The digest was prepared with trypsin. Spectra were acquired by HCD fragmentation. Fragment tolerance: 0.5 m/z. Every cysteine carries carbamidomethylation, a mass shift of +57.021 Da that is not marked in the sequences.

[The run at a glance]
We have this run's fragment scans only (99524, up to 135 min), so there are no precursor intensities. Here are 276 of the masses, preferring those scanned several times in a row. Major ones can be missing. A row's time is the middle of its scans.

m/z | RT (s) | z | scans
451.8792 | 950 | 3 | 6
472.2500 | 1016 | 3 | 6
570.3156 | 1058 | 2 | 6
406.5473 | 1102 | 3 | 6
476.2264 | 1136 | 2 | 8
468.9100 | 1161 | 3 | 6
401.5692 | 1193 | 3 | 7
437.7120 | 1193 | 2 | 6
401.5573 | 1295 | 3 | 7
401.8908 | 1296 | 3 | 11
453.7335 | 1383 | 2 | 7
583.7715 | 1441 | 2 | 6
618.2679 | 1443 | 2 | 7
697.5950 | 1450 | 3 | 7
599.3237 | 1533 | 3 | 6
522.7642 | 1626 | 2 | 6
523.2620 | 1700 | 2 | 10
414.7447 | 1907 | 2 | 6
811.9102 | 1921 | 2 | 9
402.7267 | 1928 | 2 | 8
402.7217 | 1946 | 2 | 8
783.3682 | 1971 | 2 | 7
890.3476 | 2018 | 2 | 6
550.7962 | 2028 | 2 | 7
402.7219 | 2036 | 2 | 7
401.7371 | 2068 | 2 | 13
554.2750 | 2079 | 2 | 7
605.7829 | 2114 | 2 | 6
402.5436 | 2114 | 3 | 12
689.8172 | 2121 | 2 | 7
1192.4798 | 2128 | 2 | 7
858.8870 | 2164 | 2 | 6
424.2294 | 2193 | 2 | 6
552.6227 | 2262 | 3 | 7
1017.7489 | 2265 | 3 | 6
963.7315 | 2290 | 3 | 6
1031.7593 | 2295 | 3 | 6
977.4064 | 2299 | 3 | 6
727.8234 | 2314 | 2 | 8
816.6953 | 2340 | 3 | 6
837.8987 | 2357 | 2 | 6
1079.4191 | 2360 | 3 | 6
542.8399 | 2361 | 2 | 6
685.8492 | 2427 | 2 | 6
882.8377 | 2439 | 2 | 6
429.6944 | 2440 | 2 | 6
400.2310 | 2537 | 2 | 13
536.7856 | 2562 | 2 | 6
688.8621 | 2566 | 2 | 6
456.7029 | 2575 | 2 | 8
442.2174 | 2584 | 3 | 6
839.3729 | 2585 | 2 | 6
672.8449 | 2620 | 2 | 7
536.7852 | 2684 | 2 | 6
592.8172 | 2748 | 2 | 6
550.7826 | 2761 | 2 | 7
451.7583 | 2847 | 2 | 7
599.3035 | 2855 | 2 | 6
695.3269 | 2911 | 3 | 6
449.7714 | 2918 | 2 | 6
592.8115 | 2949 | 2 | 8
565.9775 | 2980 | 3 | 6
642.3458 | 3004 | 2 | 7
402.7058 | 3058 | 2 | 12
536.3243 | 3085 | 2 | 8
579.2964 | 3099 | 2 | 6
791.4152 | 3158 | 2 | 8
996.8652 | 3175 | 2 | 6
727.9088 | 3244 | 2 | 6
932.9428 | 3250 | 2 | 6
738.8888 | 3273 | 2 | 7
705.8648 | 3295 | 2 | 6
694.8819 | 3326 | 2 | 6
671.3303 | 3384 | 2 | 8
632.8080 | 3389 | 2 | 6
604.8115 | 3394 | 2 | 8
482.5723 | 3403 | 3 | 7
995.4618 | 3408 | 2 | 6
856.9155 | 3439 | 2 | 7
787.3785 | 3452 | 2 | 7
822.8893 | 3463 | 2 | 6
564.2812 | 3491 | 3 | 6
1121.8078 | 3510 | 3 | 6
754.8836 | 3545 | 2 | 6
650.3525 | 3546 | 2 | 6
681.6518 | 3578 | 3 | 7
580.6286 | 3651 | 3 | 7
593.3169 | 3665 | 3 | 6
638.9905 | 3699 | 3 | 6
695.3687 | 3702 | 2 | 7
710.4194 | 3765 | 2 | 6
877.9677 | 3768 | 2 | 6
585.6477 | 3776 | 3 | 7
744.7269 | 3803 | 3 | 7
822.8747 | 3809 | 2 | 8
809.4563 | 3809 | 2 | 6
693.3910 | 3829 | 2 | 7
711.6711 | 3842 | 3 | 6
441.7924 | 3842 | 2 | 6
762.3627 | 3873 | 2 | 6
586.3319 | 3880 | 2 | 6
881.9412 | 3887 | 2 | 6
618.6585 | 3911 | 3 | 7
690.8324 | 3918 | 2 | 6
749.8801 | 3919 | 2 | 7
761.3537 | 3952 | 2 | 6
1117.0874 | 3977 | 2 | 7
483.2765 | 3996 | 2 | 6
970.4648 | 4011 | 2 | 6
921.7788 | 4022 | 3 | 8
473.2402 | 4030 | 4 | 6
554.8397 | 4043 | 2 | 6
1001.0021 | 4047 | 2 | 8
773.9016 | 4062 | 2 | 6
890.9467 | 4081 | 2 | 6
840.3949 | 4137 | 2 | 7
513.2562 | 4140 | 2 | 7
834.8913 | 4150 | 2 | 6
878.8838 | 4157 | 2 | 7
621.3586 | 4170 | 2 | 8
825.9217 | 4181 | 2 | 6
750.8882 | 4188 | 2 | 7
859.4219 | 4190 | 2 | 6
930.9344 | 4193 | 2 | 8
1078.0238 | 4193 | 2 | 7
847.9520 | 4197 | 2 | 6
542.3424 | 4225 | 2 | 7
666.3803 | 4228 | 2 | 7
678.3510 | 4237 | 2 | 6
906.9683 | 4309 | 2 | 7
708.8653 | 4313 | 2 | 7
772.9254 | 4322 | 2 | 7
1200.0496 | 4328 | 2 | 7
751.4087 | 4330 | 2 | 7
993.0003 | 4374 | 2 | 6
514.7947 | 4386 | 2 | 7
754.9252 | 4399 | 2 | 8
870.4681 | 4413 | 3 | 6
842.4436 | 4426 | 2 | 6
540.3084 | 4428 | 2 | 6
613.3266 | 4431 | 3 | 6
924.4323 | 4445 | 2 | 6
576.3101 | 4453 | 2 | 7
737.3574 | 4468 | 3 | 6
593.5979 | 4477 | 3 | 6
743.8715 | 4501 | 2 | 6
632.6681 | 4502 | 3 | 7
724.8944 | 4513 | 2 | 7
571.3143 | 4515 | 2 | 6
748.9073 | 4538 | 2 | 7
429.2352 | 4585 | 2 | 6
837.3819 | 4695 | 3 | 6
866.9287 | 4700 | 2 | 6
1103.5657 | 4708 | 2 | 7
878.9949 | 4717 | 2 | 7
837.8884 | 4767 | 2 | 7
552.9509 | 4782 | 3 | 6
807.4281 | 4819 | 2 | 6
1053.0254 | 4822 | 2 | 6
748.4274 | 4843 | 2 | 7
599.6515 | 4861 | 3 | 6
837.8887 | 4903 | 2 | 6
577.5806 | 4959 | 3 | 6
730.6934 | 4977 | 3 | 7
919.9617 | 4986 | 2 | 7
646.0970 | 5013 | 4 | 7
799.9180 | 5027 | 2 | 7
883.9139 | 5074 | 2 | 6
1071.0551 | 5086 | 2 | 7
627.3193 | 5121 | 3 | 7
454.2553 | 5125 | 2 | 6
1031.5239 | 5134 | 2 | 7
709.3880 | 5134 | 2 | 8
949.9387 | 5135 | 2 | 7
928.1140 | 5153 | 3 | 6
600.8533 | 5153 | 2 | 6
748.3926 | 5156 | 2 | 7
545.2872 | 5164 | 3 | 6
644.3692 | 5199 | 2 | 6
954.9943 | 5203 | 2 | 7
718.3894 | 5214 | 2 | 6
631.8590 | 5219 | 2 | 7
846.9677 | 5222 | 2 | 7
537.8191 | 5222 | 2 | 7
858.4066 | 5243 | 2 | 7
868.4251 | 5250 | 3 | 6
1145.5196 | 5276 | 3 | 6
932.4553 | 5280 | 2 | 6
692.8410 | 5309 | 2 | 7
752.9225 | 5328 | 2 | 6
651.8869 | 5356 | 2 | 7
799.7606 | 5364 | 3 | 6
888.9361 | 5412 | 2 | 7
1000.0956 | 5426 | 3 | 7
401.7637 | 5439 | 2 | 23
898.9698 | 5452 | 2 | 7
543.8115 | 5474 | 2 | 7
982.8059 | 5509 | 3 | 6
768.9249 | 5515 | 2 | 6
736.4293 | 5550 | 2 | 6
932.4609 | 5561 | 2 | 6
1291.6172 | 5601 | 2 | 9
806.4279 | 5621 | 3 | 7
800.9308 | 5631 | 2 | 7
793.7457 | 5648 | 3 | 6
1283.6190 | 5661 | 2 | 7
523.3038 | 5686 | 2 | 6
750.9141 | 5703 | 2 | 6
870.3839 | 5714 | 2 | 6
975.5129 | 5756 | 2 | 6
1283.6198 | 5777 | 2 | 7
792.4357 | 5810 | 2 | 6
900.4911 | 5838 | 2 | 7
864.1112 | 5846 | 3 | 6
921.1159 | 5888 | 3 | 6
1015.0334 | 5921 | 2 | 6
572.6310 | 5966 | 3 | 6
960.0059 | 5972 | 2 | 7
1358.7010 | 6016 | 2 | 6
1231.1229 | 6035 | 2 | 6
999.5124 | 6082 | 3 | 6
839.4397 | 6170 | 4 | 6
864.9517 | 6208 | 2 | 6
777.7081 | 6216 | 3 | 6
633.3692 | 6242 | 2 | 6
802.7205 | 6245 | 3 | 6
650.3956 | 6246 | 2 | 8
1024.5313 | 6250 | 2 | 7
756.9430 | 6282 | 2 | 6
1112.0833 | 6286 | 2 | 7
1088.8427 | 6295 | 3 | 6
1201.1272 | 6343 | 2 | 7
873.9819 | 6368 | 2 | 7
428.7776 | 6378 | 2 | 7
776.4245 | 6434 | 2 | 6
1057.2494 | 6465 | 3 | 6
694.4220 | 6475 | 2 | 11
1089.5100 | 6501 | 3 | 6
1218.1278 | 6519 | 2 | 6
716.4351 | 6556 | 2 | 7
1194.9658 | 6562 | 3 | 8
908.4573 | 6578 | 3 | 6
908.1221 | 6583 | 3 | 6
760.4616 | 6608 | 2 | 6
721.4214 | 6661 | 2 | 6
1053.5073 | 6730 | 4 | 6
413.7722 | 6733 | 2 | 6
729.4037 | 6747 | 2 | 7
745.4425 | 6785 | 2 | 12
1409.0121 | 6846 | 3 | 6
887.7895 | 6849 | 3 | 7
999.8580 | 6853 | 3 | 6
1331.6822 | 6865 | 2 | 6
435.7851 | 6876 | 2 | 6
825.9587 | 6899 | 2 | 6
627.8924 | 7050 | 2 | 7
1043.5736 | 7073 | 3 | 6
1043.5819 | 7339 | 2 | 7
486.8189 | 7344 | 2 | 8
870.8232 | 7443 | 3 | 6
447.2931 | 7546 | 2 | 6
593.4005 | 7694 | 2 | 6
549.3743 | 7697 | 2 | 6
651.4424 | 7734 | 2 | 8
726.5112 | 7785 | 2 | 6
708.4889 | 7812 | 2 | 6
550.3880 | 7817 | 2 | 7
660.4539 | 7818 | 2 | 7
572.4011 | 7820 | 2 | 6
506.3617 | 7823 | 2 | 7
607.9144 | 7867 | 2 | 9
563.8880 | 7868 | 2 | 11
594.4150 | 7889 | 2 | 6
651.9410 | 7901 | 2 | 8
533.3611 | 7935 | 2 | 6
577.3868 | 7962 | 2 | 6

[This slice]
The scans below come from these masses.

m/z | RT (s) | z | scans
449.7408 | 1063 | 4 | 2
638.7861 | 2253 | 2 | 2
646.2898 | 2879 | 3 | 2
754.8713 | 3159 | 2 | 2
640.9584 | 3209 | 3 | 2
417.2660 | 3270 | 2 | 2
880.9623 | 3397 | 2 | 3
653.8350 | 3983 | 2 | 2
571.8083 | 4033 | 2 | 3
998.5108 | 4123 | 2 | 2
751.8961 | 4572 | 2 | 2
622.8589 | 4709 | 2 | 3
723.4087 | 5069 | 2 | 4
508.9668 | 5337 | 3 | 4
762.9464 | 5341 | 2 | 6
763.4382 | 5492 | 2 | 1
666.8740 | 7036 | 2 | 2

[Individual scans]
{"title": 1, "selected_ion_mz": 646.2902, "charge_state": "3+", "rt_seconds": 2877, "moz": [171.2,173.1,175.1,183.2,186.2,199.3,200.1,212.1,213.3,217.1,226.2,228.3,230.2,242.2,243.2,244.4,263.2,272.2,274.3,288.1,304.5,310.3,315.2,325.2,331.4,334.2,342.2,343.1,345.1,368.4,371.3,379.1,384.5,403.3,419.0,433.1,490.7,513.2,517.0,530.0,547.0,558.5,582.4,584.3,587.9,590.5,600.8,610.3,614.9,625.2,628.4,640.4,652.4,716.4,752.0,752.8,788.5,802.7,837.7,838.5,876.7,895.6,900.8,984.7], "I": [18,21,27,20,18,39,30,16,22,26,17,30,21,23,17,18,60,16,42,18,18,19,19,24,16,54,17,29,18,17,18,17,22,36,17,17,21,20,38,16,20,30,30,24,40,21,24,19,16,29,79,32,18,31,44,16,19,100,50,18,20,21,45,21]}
Peak annotations: y1 175.1; b2 263.2; y2 274.3; b3 334.2; y3 403.3; y9^2+ 587.9; precursor-H2O^3+ 640.4; y10^2+ 652.4; y11^2+ 716.4; y12^2+ 752.0; y13^2+ 802.7; y14^2+ 837.7; y15^2+ 895.6
Likeliest peptide: M(+15.99)DATAQELEEERDEVR (very strong)

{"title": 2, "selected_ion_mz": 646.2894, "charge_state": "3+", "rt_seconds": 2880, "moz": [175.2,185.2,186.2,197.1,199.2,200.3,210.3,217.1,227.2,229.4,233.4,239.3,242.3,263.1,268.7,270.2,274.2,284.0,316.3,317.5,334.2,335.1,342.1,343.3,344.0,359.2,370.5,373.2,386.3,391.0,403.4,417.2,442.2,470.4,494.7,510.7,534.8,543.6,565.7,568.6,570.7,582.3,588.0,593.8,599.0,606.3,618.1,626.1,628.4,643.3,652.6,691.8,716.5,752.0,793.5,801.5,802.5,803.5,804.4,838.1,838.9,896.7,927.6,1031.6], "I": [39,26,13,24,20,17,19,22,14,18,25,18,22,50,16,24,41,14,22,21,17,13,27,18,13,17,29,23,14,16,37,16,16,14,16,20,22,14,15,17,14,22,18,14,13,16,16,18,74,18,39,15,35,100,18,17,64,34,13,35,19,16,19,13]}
Same precursor as scan 1 and at about the same time. The peaks in common include scan 1's y2, y3, y9^2+, y10^2+, y11^2+, y12^2+, y13^2+ and y14^2+.
Peak annotations: y1 175.2; b2 263.1; y2 274.2; b3 334.2; y3-NH3 386.3; y3 403.4; b4-H2O 417.2; y9^2+ 588.0; a6 606.3; y10^2+ 652.6; y11^2+ 716.5; y12^2+ 752.0; y13^2+ 802.5; y14^2+ 838.1
Likeliest peptide: M(+15.99)DATAQELEEERDEVR (very strong)

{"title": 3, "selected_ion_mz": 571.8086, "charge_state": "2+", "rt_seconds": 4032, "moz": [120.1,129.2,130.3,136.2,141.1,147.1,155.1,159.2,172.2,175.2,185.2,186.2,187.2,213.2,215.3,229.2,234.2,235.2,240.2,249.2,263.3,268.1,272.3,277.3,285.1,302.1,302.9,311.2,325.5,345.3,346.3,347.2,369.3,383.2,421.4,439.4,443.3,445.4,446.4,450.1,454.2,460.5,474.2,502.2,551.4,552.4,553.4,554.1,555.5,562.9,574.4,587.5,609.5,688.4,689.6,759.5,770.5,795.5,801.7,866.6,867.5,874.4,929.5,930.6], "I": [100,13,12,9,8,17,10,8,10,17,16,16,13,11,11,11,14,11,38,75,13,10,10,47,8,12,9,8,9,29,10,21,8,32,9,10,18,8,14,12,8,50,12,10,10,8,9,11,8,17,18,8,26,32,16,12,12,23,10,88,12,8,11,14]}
Peak annotations: y1-H2O 129.2; immonium Y 136.2; y1 147.1; y2 234.2; a2 249.2; b2 277.3; y3 347.2; y4 446.4; precursor-H2O^2+ 562.9; y5 609.5; y7 795.5; y8 866.6; y8 13C 867.5
Likeliest peptide: FEASVYVLSK (very strong)

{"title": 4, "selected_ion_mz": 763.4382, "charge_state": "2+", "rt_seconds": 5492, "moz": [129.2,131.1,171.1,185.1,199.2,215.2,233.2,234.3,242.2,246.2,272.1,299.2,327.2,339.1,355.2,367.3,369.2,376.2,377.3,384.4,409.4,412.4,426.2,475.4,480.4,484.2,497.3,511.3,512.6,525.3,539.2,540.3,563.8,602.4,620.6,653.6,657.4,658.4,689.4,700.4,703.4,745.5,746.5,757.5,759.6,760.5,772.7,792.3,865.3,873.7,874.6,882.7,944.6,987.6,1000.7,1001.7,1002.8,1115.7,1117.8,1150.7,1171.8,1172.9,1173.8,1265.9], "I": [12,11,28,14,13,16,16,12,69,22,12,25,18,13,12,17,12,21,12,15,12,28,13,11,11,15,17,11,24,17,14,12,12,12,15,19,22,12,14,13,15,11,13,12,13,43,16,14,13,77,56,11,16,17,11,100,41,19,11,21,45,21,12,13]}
Peak annotations: b2 171.1; b3 242.2; y2 246.2; b4 355.2; a5 384.4; b5 412.4; b6 525.3; y6 602.4; b8 653.6; y7 703.4; y8 760.5; y9 873.7; y10 944.6; y11 1001.7; y11 13C 1002.8; y13 1171.8; y13 13C 1172.9
Likeliest peptide: GLALGLGALGTGVAQ(+0.98)AR (strong)

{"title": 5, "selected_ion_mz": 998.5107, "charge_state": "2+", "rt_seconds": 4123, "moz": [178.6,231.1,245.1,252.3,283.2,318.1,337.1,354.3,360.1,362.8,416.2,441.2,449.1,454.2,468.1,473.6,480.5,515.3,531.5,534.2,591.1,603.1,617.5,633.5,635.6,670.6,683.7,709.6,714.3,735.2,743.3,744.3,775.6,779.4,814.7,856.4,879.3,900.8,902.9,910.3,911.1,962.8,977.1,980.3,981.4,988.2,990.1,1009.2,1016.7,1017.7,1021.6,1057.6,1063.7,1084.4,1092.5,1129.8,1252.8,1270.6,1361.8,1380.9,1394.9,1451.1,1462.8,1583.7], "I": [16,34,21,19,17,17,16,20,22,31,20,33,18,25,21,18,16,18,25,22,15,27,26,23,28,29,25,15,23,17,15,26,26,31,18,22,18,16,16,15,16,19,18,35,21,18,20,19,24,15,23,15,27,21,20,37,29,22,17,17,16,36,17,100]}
Peak annotations: y3-NH3 354.3; y4 534.2; y14^2+ 735.2; y7 775.6; b10 980.3; b10 13C 981.4; y10 1016.7; y10 13C 1017.7; b16 1462.8
Likeliest peptide: TLGAANTTYSGIAPGSYPVR (strong)

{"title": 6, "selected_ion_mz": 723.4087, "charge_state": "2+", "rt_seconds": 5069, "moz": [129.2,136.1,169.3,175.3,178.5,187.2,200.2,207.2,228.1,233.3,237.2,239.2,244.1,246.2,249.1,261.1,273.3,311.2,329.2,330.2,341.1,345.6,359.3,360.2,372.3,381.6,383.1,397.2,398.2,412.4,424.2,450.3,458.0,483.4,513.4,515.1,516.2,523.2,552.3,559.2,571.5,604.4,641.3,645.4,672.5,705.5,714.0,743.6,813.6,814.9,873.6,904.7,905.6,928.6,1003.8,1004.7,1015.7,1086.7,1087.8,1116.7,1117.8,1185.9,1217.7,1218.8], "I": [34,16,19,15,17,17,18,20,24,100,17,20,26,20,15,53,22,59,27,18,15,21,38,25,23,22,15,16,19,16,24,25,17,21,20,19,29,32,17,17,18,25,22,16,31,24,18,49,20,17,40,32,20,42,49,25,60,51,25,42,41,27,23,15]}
Peak annotations: y1 175.3; a2 233.3; y2 246.2; b2 261.1; y3 359.3; y7^2+ 372.3; y5 559.2; a6 604.4; y6 672.5; y7 743.6; y9 928.6; y10 1015.7; y11 1086.7; y12 1185.9
Likeliest peptide: FIVASNAALAEIAR (very strong)

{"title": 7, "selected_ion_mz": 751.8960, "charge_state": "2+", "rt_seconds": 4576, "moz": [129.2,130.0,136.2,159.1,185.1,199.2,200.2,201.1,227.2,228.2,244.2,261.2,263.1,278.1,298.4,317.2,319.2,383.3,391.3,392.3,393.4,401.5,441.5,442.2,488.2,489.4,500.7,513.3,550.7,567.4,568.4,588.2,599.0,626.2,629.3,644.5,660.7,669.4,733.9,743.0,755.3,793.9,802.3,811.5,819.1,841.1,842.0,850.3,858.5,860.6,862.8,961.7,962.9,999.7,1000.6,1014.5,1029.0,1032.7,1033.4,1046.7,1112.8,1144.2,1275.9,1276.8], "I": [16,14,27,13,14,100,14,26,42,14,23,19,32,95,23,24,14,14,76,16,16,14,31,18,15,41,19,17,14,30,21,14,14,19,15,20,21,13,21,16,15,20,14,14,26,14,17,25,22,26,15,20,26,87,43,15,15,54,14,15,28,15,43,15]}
Peak annotations: y1-H2O 129.2; b2-NH3 261.2; b2 278.1; y3 317.2; b3 391.3; b3 13C 392.3; y5 489.4; y10^2+ 500.7; precursor-H2O^2+ 743.0; y10 999.7; y10 13C 1000.6; b9 1014.5; y11 1112.8
Likeliest peptide: YNLIPEGINGDAVK (strong)

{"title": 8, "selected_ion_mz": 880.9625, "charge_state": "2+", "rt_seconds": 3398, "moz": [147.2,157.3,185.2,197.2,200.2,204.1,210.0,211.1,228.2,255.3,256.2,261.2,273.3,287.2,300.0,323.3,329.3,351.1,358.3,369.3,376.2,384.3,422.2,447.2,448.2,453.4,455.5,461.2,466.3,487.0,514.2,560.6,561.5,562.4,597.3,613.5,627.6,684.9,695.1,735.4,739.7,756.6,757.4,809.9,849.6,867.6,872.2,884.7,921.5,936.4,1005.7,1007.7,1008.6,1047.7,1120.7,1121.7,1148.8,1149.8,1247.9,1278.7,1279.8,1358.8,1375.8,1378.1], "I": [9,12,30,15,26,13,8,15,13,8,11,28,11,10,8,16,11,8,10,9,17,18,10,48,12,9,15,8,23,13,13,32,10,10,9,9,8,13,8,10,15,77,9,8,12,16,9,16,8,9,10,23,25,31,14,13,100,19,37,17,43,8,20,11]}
Peak annotations: y1 147.2; a2 200.2; b2-H2O 210.0; b2-NH3 211.1; b2 228.2; y2 261.2; a4 or y3-H2O 358.3; b4-NH3 369.3; y3 376.2; y4 447.2; y4 13C 448.2; b5 514.2; y5 560.6; y5 13C 561.5; b6 613.5; y7 756.6; y7 13C 757.4; y8-NH3 867.6; precursor-H2O^2+ 872.2; y8 884.7; b9 1005.7; y9 1047.7; y10 1148.8; y10 13C 1149.8; y11 1247.9; y12-NH3 1358.8; y12 1375.8
Likeliest peptide: INGTQVTYQPVIADNK (very strong)

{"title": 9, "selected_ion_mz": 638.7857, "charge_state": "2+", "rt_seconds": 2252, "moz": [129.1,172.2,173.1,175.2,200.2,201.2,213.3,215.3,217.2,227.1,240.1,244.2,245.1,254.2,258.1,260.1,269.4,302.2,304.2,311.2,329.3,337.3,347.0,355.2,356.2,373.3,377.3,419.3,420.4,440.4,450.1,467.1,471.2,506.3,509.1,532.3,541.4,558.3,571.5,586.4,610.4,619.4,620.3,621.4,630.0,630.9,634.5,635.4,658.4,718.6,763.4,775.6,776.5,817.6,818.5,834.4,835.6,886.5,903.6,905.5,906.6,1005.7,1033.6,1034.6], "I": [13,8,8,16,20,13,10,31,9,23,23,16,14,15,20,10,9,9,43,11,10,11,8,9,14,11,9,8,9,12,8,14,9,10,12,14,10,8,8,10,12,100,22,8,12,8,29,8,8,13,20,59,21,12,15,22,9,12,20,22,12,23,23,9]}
Peak annotations: y1 175.2; a2 217.2; b2-H2O 227.1; y2 304.2; b3-H2O 356.2; y3 419.3; y4 532.3; y5 619.4; y5 13C 620.3; precursor-H2O^2+ 630.0; b6 658.4; y7 775.6; y7 13C 776.5; y8 903.6
Likeliest peptide: EDEQGVSLDER (very strong)

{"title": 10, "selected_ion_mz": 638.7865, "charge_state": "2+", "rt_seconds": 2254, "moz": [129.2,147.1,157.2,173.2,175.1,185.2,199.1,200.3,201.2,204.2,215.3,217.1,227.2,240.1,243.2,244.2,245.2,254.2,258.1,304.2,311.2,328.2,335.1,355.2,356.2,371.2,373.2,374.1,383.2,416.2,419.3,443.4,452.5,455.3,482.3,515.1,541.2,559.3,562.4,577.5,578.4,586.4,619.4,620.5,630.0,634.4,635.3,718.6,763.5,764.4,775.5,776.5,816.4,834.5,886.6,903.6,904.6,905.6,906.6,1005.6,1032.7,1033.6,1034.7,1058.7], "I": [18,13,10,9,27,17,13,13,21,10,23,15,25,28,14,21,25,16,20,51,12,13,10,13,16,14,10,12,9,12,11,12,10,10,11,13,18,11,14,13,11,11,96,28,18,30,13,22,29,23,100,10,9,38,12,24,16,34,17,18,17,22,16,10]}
The same precursor as scan 9 and at about the same time. Recurring here: that scan's y1, y2, y3, y5, y7 and y8.
Peak annotations: y1-H2O 157.2; y1 175.1; a2 217.1; b2-H2O 227.2; b2 245.2; y2 304.2; b3-H2O 356.2; b3 374.1; y3 419.3; y8^2+ 452.5; b5-H2O 541.2; b5 559.3; y5 619.4; y5 13C 620.5; precursor-H2O^2+ 630.0; y6 718.6; y7 775.5; y7 13C 776.5; y8-NH3 886.6; y8 903.6; y8 13C 904.6; y9 1032.7
Likeliest peptide: EDEQGVSLDER (very strong)

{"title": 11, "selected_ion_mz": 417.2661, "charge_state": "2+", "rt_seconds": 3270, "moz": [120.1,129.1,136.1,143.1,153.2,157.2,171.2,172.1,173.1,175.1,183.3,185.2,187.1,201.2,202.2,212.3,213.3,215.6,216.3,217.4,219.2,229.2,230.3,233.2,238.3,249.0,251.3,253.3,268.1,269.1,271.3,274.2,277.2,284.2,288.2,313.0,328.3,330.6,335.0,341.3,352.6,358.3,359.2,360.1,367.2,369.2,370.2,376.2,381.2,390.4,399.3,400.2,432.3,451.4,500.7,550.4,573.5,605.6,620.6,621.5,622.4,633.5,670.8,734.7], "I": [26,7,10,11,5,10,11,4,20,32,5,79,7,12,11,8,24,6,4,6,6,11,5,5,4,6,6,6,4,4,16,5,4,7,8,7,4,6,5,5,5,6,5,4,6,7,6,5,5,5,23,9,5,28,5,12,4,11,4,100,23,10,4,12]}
Peak annotations: immonium Y 136.1; y1-H2O 157.2; y1 175.1; a2 185.2; b2 213.3; y2-NH3 271.3; b3 284.2; y2 288.2; y3 451.4; y4 550.4; y5 621.5; y5 13C 622.4; y6 734.7
Likeliest peptide: VLAVYIR (very strong)

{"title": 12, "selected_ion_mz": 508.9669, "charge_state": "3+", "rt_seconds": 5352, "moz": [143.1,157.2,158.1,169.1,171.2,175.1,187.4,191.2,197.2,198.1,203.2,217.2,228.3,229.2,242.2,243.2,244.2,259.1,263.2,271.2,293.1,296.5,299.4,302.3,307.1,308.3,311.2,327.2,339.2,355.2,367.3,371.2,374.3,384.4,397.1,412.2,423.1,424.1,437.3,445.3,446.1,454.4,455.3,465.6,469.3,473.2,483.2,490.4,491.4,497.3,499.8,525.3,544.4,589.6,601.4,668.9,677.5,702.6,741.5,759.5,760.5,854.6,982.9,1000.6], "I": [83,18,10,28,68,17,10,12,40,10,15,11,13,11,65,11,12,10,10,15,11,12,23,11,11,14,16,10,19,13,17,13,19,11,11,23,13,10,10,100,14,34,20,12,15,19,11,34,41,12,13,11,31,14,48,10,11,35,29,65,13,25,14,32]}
Relative to scan 4, the neutral mass is about 0.98 Da lighter. The peaks in common include scan 4's b2, b3, b4 and b6.
Peak annotations: a2 143.1; y1-H2O 157.2; b2 171.2; y1 175.1; y2-H2O 228.3; b3 242.2; b4 355.2; y3 374.3; b5 or b10^2+ 412.2; y4 445.3; b12^2+ 491.4; b6 525.3; y5 544.4; y6 601.4; y7 702.6; y8 759.5; y8 13C 760.5; y11 1000.6
Likeliest peptide: GLALGLGALGTGVAQAR (very strong)

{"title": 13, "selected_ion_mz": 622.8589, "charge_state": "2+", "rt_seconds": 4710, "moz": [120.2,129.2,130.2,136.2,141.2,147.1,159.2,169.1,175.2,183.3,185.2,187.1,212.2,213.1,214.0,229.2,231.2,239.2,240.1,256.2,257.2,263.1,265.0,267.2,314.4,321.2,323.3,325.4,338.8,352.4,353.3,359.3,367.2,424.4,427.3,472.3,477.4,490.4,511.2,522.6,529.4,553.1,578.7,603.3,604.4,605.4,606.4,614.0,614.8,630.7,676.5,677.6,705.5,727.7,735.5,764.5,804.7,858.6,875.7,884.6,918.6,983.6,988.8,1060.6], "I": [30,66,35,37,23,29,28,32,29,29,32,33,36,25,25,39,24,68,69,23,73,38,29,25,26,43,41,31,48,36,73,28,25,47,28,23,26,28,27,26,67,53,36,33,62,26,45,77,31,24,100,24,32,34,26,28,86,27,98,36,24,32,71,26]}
Peak annotations: immonium F 120.2; y1 175.2; a2 229.2; b2-H2O 239.2; b2-NH3 240.1; b2 257.2; y6^2+ 338.8; b3-H2O 352.4; b3-NH3 353.3; y3 359.3; b4-NH3 424.4; y4 472.3; y5 529.4; precursor-H2O^2+ 614.0; y6 676.5; y6 13C 677.6; y7 804.7; y8-NH3 or a8 858.6; y8 875.7; y9 988.8
Likeliest peptide: QQLAQFGLALR (very strong)

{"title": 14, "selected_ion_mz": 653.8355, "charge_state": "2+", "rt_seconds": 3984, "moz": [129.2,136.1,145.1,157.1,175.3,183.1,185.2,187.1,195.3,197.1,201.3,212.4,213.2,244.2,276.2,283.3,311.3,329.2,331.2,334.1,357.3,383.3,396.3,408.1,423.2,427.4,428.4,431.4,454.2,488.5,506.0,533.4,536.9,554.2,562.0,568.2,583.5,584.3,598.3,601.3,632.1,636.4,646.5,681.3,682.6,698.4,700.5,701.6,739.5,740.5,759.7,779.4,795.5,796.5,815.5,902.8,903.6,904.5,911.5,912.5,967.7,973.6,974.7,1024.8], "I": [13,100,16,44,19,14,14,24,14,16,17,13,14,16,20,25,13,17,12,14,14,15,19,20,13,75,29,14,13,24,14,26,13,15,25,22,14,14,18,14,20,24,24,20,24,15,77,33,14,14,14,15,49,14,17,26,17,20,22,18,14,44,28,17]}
Peak annotations: immonium Y 136.1; y1-H2O 157.1; y1 175.3; y4 488.5; y6 700.5; y6 13C 701.6; y7 815.5; y8 902.8; y9 973.6; y9 13C 974.7
Likeliest peptide: LGYASDPDLSLR (very strong)

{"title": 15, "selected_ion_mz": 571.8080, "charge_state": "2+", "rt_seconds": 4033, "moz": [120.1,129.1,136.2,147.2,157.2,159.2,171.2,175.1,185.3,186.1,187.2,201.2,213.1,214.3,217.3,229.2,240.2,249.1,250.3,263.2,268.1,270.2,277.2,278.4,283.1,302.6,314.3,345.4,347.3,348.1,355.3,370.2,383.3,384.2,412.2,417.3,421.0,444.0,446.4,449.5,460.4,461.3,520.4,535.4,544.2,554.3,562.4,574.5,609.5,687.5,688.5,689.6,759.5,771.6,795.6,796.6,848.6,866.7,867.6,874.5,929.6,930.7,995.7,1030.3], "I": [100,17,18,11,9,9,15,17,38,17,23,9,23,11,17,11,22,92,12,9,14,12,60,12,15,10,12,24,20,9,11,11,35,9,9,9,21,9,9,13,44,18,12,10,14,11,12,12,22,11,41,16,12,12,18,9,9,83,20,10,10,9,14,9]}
The same precursor as scan 3 and at about the same time. Recurring here: that scan's b2, y1, y3, y4, y5, y7 and y8.
Peak annotations: immonium Y 136.2; y1 147.2; y2-NH3 217.3; a2 249.1; b2 277.2; y3 347.3; b4-H2O 417.3; y4 446.4; y5 609.5; y7 795.6; y7 13C 796.6; y8 866.7; y8 13C 867.6; y9 995.7
Likeliest peptide: FEASVYVLSK (very strong)

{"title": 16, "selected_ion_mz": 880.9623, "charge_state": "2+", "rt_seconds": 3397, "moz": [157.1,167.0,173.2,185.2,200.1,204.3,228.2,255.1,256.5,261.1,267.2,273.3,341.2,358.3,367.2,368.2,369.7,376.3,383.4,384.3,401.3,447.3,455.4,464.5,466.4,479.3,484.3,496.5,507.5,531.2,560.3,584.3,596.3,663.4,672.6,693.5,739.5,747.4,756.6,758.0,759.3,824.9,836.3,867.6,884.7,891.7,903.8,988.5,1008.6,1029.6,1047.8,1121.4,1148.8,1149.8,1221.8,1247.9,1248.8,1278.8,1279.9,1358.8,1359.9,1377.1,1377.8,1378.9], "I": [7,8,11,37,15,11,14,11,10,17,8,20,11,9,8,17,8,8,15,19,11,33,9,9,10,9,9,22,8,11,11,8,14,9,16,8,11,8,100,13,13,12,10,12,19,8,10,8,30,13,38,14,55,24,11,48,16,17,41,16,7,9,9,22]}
The same precursor as scan 8 and at about the same time. The peaks in common include scan 8's y3, y4, y5, y7, y8, y9, y10 and y11.
Peak annotations: a2 200.1; b2 228.2; y2 261.1; b3-H2O 267.2; a4 or y3-H2O 358.3; y3 376.3; y4 447.3; b5-H2O 496.5; y5 560.3; b6-NH3 596.3; y7 756.6; y15^2+ 824.9; y8-NH3 867.6; y8 884.7; b9-NH3 988.5; y9-H2O 1029.6; y9 1047.8; y10 1148.8; y10 13C 1149.8; y11 1247.9; y11 13C 1248.8; y12-NH3 1358.8; y12-NH3 13C 1359.9
Likeliest peptide: INGTQVTYQPVIADNK (very strong)

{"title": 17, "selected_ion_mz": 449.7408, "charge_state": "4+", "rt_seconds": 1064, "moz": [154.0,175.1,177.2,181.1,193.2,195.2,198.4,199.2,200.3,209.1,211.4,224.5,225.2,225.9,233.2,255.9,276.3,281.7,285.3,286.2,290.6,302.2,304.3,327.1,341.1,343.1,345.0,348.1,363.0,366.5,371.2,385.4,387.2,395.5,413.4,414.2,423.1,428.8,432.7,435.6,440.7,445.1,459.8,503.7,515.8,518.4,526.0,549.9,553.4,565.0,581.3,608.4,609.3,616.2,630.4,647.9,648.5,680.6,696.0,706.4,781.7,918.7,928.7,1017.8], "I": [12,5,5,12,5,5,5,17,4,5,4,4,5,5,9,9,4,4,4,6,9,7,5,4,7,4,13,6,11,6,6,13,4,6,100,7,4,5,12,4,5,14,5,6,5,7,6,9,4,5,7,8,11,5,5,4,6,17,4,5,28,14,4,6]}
Peak annotations: b4^2+ 255.9; y2 276.3; b2 285.3; y5^2+ 290.6; a3 385.4; b3-H2O 395.5; b3 413.4; b3 13C 414.2; b10-H2O^2+ 549.9; y11^2+ 608.4; b11^2+ 609.3; y6 680.6; y7 781.7; y8 918.7; y9 1017.8
Likeliest peptide: RQQPAPTVHTTTTTTR (very strong)

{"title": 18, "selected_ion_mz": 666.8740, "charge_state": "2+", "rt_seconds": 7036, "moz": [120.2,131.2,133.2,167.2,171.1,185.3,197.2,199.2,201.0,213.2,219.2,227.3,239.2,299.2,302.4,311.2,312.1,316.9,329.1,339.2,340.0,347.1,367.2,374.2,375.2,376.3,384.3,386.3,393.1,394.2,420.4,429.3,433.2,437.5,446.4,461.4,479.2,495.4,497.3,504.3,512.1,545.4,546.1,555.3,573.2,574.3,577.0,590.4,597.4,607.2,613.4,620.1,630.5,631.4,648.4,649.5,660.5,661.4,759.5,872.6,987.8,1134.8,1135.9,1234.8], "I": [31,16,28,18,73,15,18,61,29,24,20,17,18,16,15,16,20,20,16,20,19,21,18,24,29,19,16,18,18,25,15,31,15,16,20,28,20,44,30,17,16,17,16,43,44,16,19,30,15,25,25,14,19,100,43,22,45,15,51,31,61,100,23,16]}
Peak annotations: immonium F 120.2; a2 171.1; b2 199.2; y4 446.4; b4 461.4; y5 545.4; y6 660.5; y6 13C 661.4; y7 759.5; y8 872.6; y9 987.8; y10 1134.8; y10 13C 1135.9
Likeliest peptide: VVFDLVDVLEGK (very strong)

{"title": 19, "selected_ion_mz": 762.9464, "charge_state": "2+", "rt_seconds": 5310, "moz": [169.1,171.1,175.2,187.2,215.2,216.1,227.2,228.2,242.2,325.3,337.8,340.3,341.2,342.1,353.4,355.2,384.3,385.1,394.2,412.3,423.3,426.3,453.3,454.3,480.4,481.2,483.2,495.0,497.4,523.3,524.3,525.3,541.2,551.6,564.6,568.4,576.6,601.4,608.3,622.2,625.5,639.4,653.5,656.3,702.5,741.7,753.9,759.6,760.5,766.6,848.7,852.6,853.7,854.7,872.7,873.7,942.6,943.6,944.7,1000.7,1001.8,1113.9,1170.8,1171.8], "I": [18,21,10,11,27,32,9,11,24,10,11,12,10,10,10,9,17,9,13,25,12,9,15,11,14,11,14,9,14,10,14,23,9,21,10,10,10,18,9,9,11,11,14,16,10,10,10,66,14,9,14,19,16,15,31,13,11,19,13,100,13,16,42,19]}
The same neutral mass as scan 12, in a different charge state. Recurring here: scan 12's b3, b4, b6, y1, y6, y7, y8 and y11.
Peak annotations: b2 171.1; y1 175.2; y2-H2O 228.2; b3 242.2; b4 355.2; a5 384.3; b5 412.3; a6 497.4; b6 525.3; b7-H2O 564.6; y6 601.4; b8 653.5; y7 702.5; y8 759.6; y8 13C 760.5; b9 766.6; y9 872.7; y9 13C 873.7; y10 943.6; y10 13C 944.7; y11 1000.7; y11 13C 1001.8; y12 1113.9; y13 1170.8; y13 13C 1171.8
Likeliest peptide: GLALGLGALGTGVAQAR (very strong)

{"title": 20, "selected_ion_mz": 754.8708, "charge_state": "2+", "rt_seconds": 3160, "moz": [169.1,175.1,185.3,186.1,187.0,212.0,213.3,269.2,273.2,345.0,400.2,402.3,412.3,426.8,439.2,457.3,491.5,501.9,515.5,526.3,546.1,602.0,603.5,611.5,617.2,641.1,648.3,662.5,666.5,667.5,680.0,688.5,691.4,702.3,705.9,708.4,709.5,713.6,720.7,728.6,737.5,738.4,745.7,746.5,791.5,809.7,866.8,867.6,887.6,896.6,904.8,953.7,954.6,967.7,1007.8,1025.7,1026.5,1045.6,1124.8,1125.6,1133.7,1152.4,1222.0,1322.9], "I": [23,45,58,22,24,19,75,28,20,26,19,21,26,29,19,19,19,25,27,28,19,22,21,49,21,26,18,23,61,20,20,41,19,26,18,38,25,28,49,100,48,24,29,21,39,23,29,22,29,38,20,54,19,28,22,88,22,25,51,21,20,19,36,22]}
Peak annotations: b2-H2O 169.1; y1 175.1; b2 187.0; y3 439.2; y12^2+ 611.5; y6 666.5; y6 13C 667.5; y8 866.8; y9 953.7; y11 1124.8; y11 13C 1125.6; y12 1222.0; y13 1322.9
Likeliest peptide: GETPGNSLSGAVTYR (strong)

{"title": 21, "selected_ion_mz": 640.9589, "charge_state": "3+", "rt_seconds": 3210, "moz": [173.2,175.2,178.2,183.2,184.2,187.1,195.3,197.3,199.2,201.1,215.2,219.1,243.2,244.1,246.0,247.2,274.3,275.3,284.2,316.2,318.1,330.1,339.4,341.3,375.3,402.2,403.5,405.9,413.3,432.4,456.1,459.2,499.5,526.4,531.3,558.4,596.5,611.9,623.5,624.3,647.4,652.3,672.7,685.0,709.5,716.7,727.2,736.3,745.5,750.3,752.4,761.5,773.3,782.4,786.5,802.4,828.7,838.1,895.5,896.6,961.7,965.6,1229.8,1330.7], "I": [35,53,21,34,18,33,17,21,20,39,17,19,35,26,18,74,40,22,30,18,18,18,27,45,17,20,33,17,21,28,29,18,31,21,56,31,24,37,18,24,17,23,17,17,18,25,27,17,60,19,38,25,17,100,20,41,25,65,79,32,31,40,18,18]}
Against scan 2, this peptide measures about 15.99 Da lighter. The peaks in common include scan 2's y1, y2, y3, y10^2+, y11^2+, y13^2+ and y14^2+. Moved by the same mass: that scan's b2 to 247.2, b3 to 318.1.
Peak annotations: y1 175.2; a2 219.1; b2 247.2; y2 274.3; b3 318.1; y6^2+ or b4-NH3 402.2; y3 403.5; y8^2+ 531.3; b11^2+ 624.3; y10^2+ 652.3; y11^2+ 716.7; y6-NH3 786.5; y13^2+ 802.4; y14^2+ 838.1; y15^2+ 895.5
Likeliest peptide: MDATAQELEEERDEVR (very strong)

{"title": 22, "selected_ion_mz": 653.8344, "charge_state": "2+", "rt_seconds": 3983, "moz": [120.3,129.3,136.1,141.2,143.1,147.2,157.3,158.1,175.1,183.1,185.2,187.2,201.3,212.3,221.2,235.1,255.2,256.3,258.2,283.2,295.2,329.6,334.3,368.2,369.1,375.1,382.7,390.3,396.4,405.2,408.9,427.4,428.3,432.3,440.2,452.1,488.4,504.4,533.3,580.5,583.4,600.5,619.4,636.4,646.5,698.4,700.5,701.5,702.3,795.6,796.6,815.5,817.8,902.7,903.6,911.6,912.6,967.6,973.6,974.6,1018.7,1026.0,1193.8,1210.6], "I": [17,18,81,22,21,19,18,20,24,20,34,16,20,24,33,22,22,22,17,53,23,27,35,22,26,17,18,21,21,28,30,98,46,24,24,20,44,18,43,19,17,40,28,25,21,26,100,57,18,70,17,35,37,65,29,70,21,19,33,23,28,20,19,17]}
The same precursor as scan 14 and at about the same time. Shared peaks include that scan's y1, y4, y6, y7, y8 and y9.
Peak annotations: immonium Y 136.1; a2 143.1; y1-H2O 157.3; y1-NH3 158.1; y1 175.1; b3 334.3; b4 405.2; y4 488.4; y6 700.5; y6 13C 701.5; y7 815.5; y8 902.7; y8 13C 903.6; y9 973.6; y9 13C 974.6
Likeliest peptide: LGYASDPDLSLR (very strong)

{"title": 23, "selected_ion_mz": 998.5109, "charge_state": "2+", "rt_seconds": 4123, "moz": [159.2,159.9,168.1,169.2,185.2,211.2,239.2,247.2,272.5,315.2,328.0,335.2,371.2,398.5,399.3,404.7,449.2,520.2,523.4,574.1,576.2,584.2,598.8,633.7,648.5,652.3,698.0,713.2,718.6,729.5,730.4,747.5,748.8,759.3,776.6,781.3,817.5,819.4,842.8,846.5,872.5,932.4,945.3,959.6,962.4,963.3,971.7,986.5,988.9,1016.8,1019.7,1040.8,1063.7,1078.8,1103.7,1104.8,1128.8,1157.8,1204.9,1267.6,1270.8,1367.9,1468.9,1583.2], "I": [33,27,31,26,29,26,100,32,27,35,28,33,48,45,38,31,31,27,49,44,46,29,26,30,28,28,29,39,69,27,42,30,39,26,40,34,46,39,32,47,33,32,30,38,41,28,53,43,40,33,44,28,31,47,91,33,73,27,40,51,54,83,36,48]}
Peak annotations: b3 272.5; y3 371.2; b8 730.4; y8 846.5; y9 959.6; y10 1016.8; y11 1103.7; y11 13C 1104.8; y13 1367.9; y14 1468.9
Likeliest peptide: TLGAANTTYSGIAPGSYPVR (very strong)

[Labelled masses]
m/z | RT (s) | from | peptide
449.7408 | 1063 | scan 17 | RQQPAPTVHTTTTTTR
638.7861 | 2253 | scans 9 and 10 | EDEQGVSLDER
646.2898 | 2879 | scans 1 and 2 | M(+15.99)DATAQELEEERDEVR
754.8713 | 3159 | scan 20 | GETPGNSLSGAVTYR
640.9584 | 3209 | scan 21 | MDATAQELEEERDEVR
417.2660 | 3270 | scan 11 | VLAVYIR
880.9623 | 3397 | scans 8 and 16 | INGTQVTYQPVIADNK
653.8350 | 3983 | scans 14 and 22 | LGYASDPDLSLR
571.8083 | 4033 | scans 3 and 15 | FEASVYVLSK
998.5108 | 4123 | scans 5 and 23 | TLGAANTTYSGIAPGSYPVR
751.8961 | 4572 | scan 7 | YNLIPEGINGDAVK
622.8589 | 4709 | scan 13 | QQLAQFGLALR
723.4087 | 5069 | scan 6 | FIVASNAALAEIAR
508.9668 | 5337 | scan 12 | GLALGLGALGTGVAQAR
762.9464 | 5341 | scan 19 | GLALGLGALGTGVAQAR
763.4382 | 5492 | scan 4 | GLALGLGALGTGVAQ(+0.98)AR
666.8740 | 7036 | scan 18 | VVFDLVDVLEGK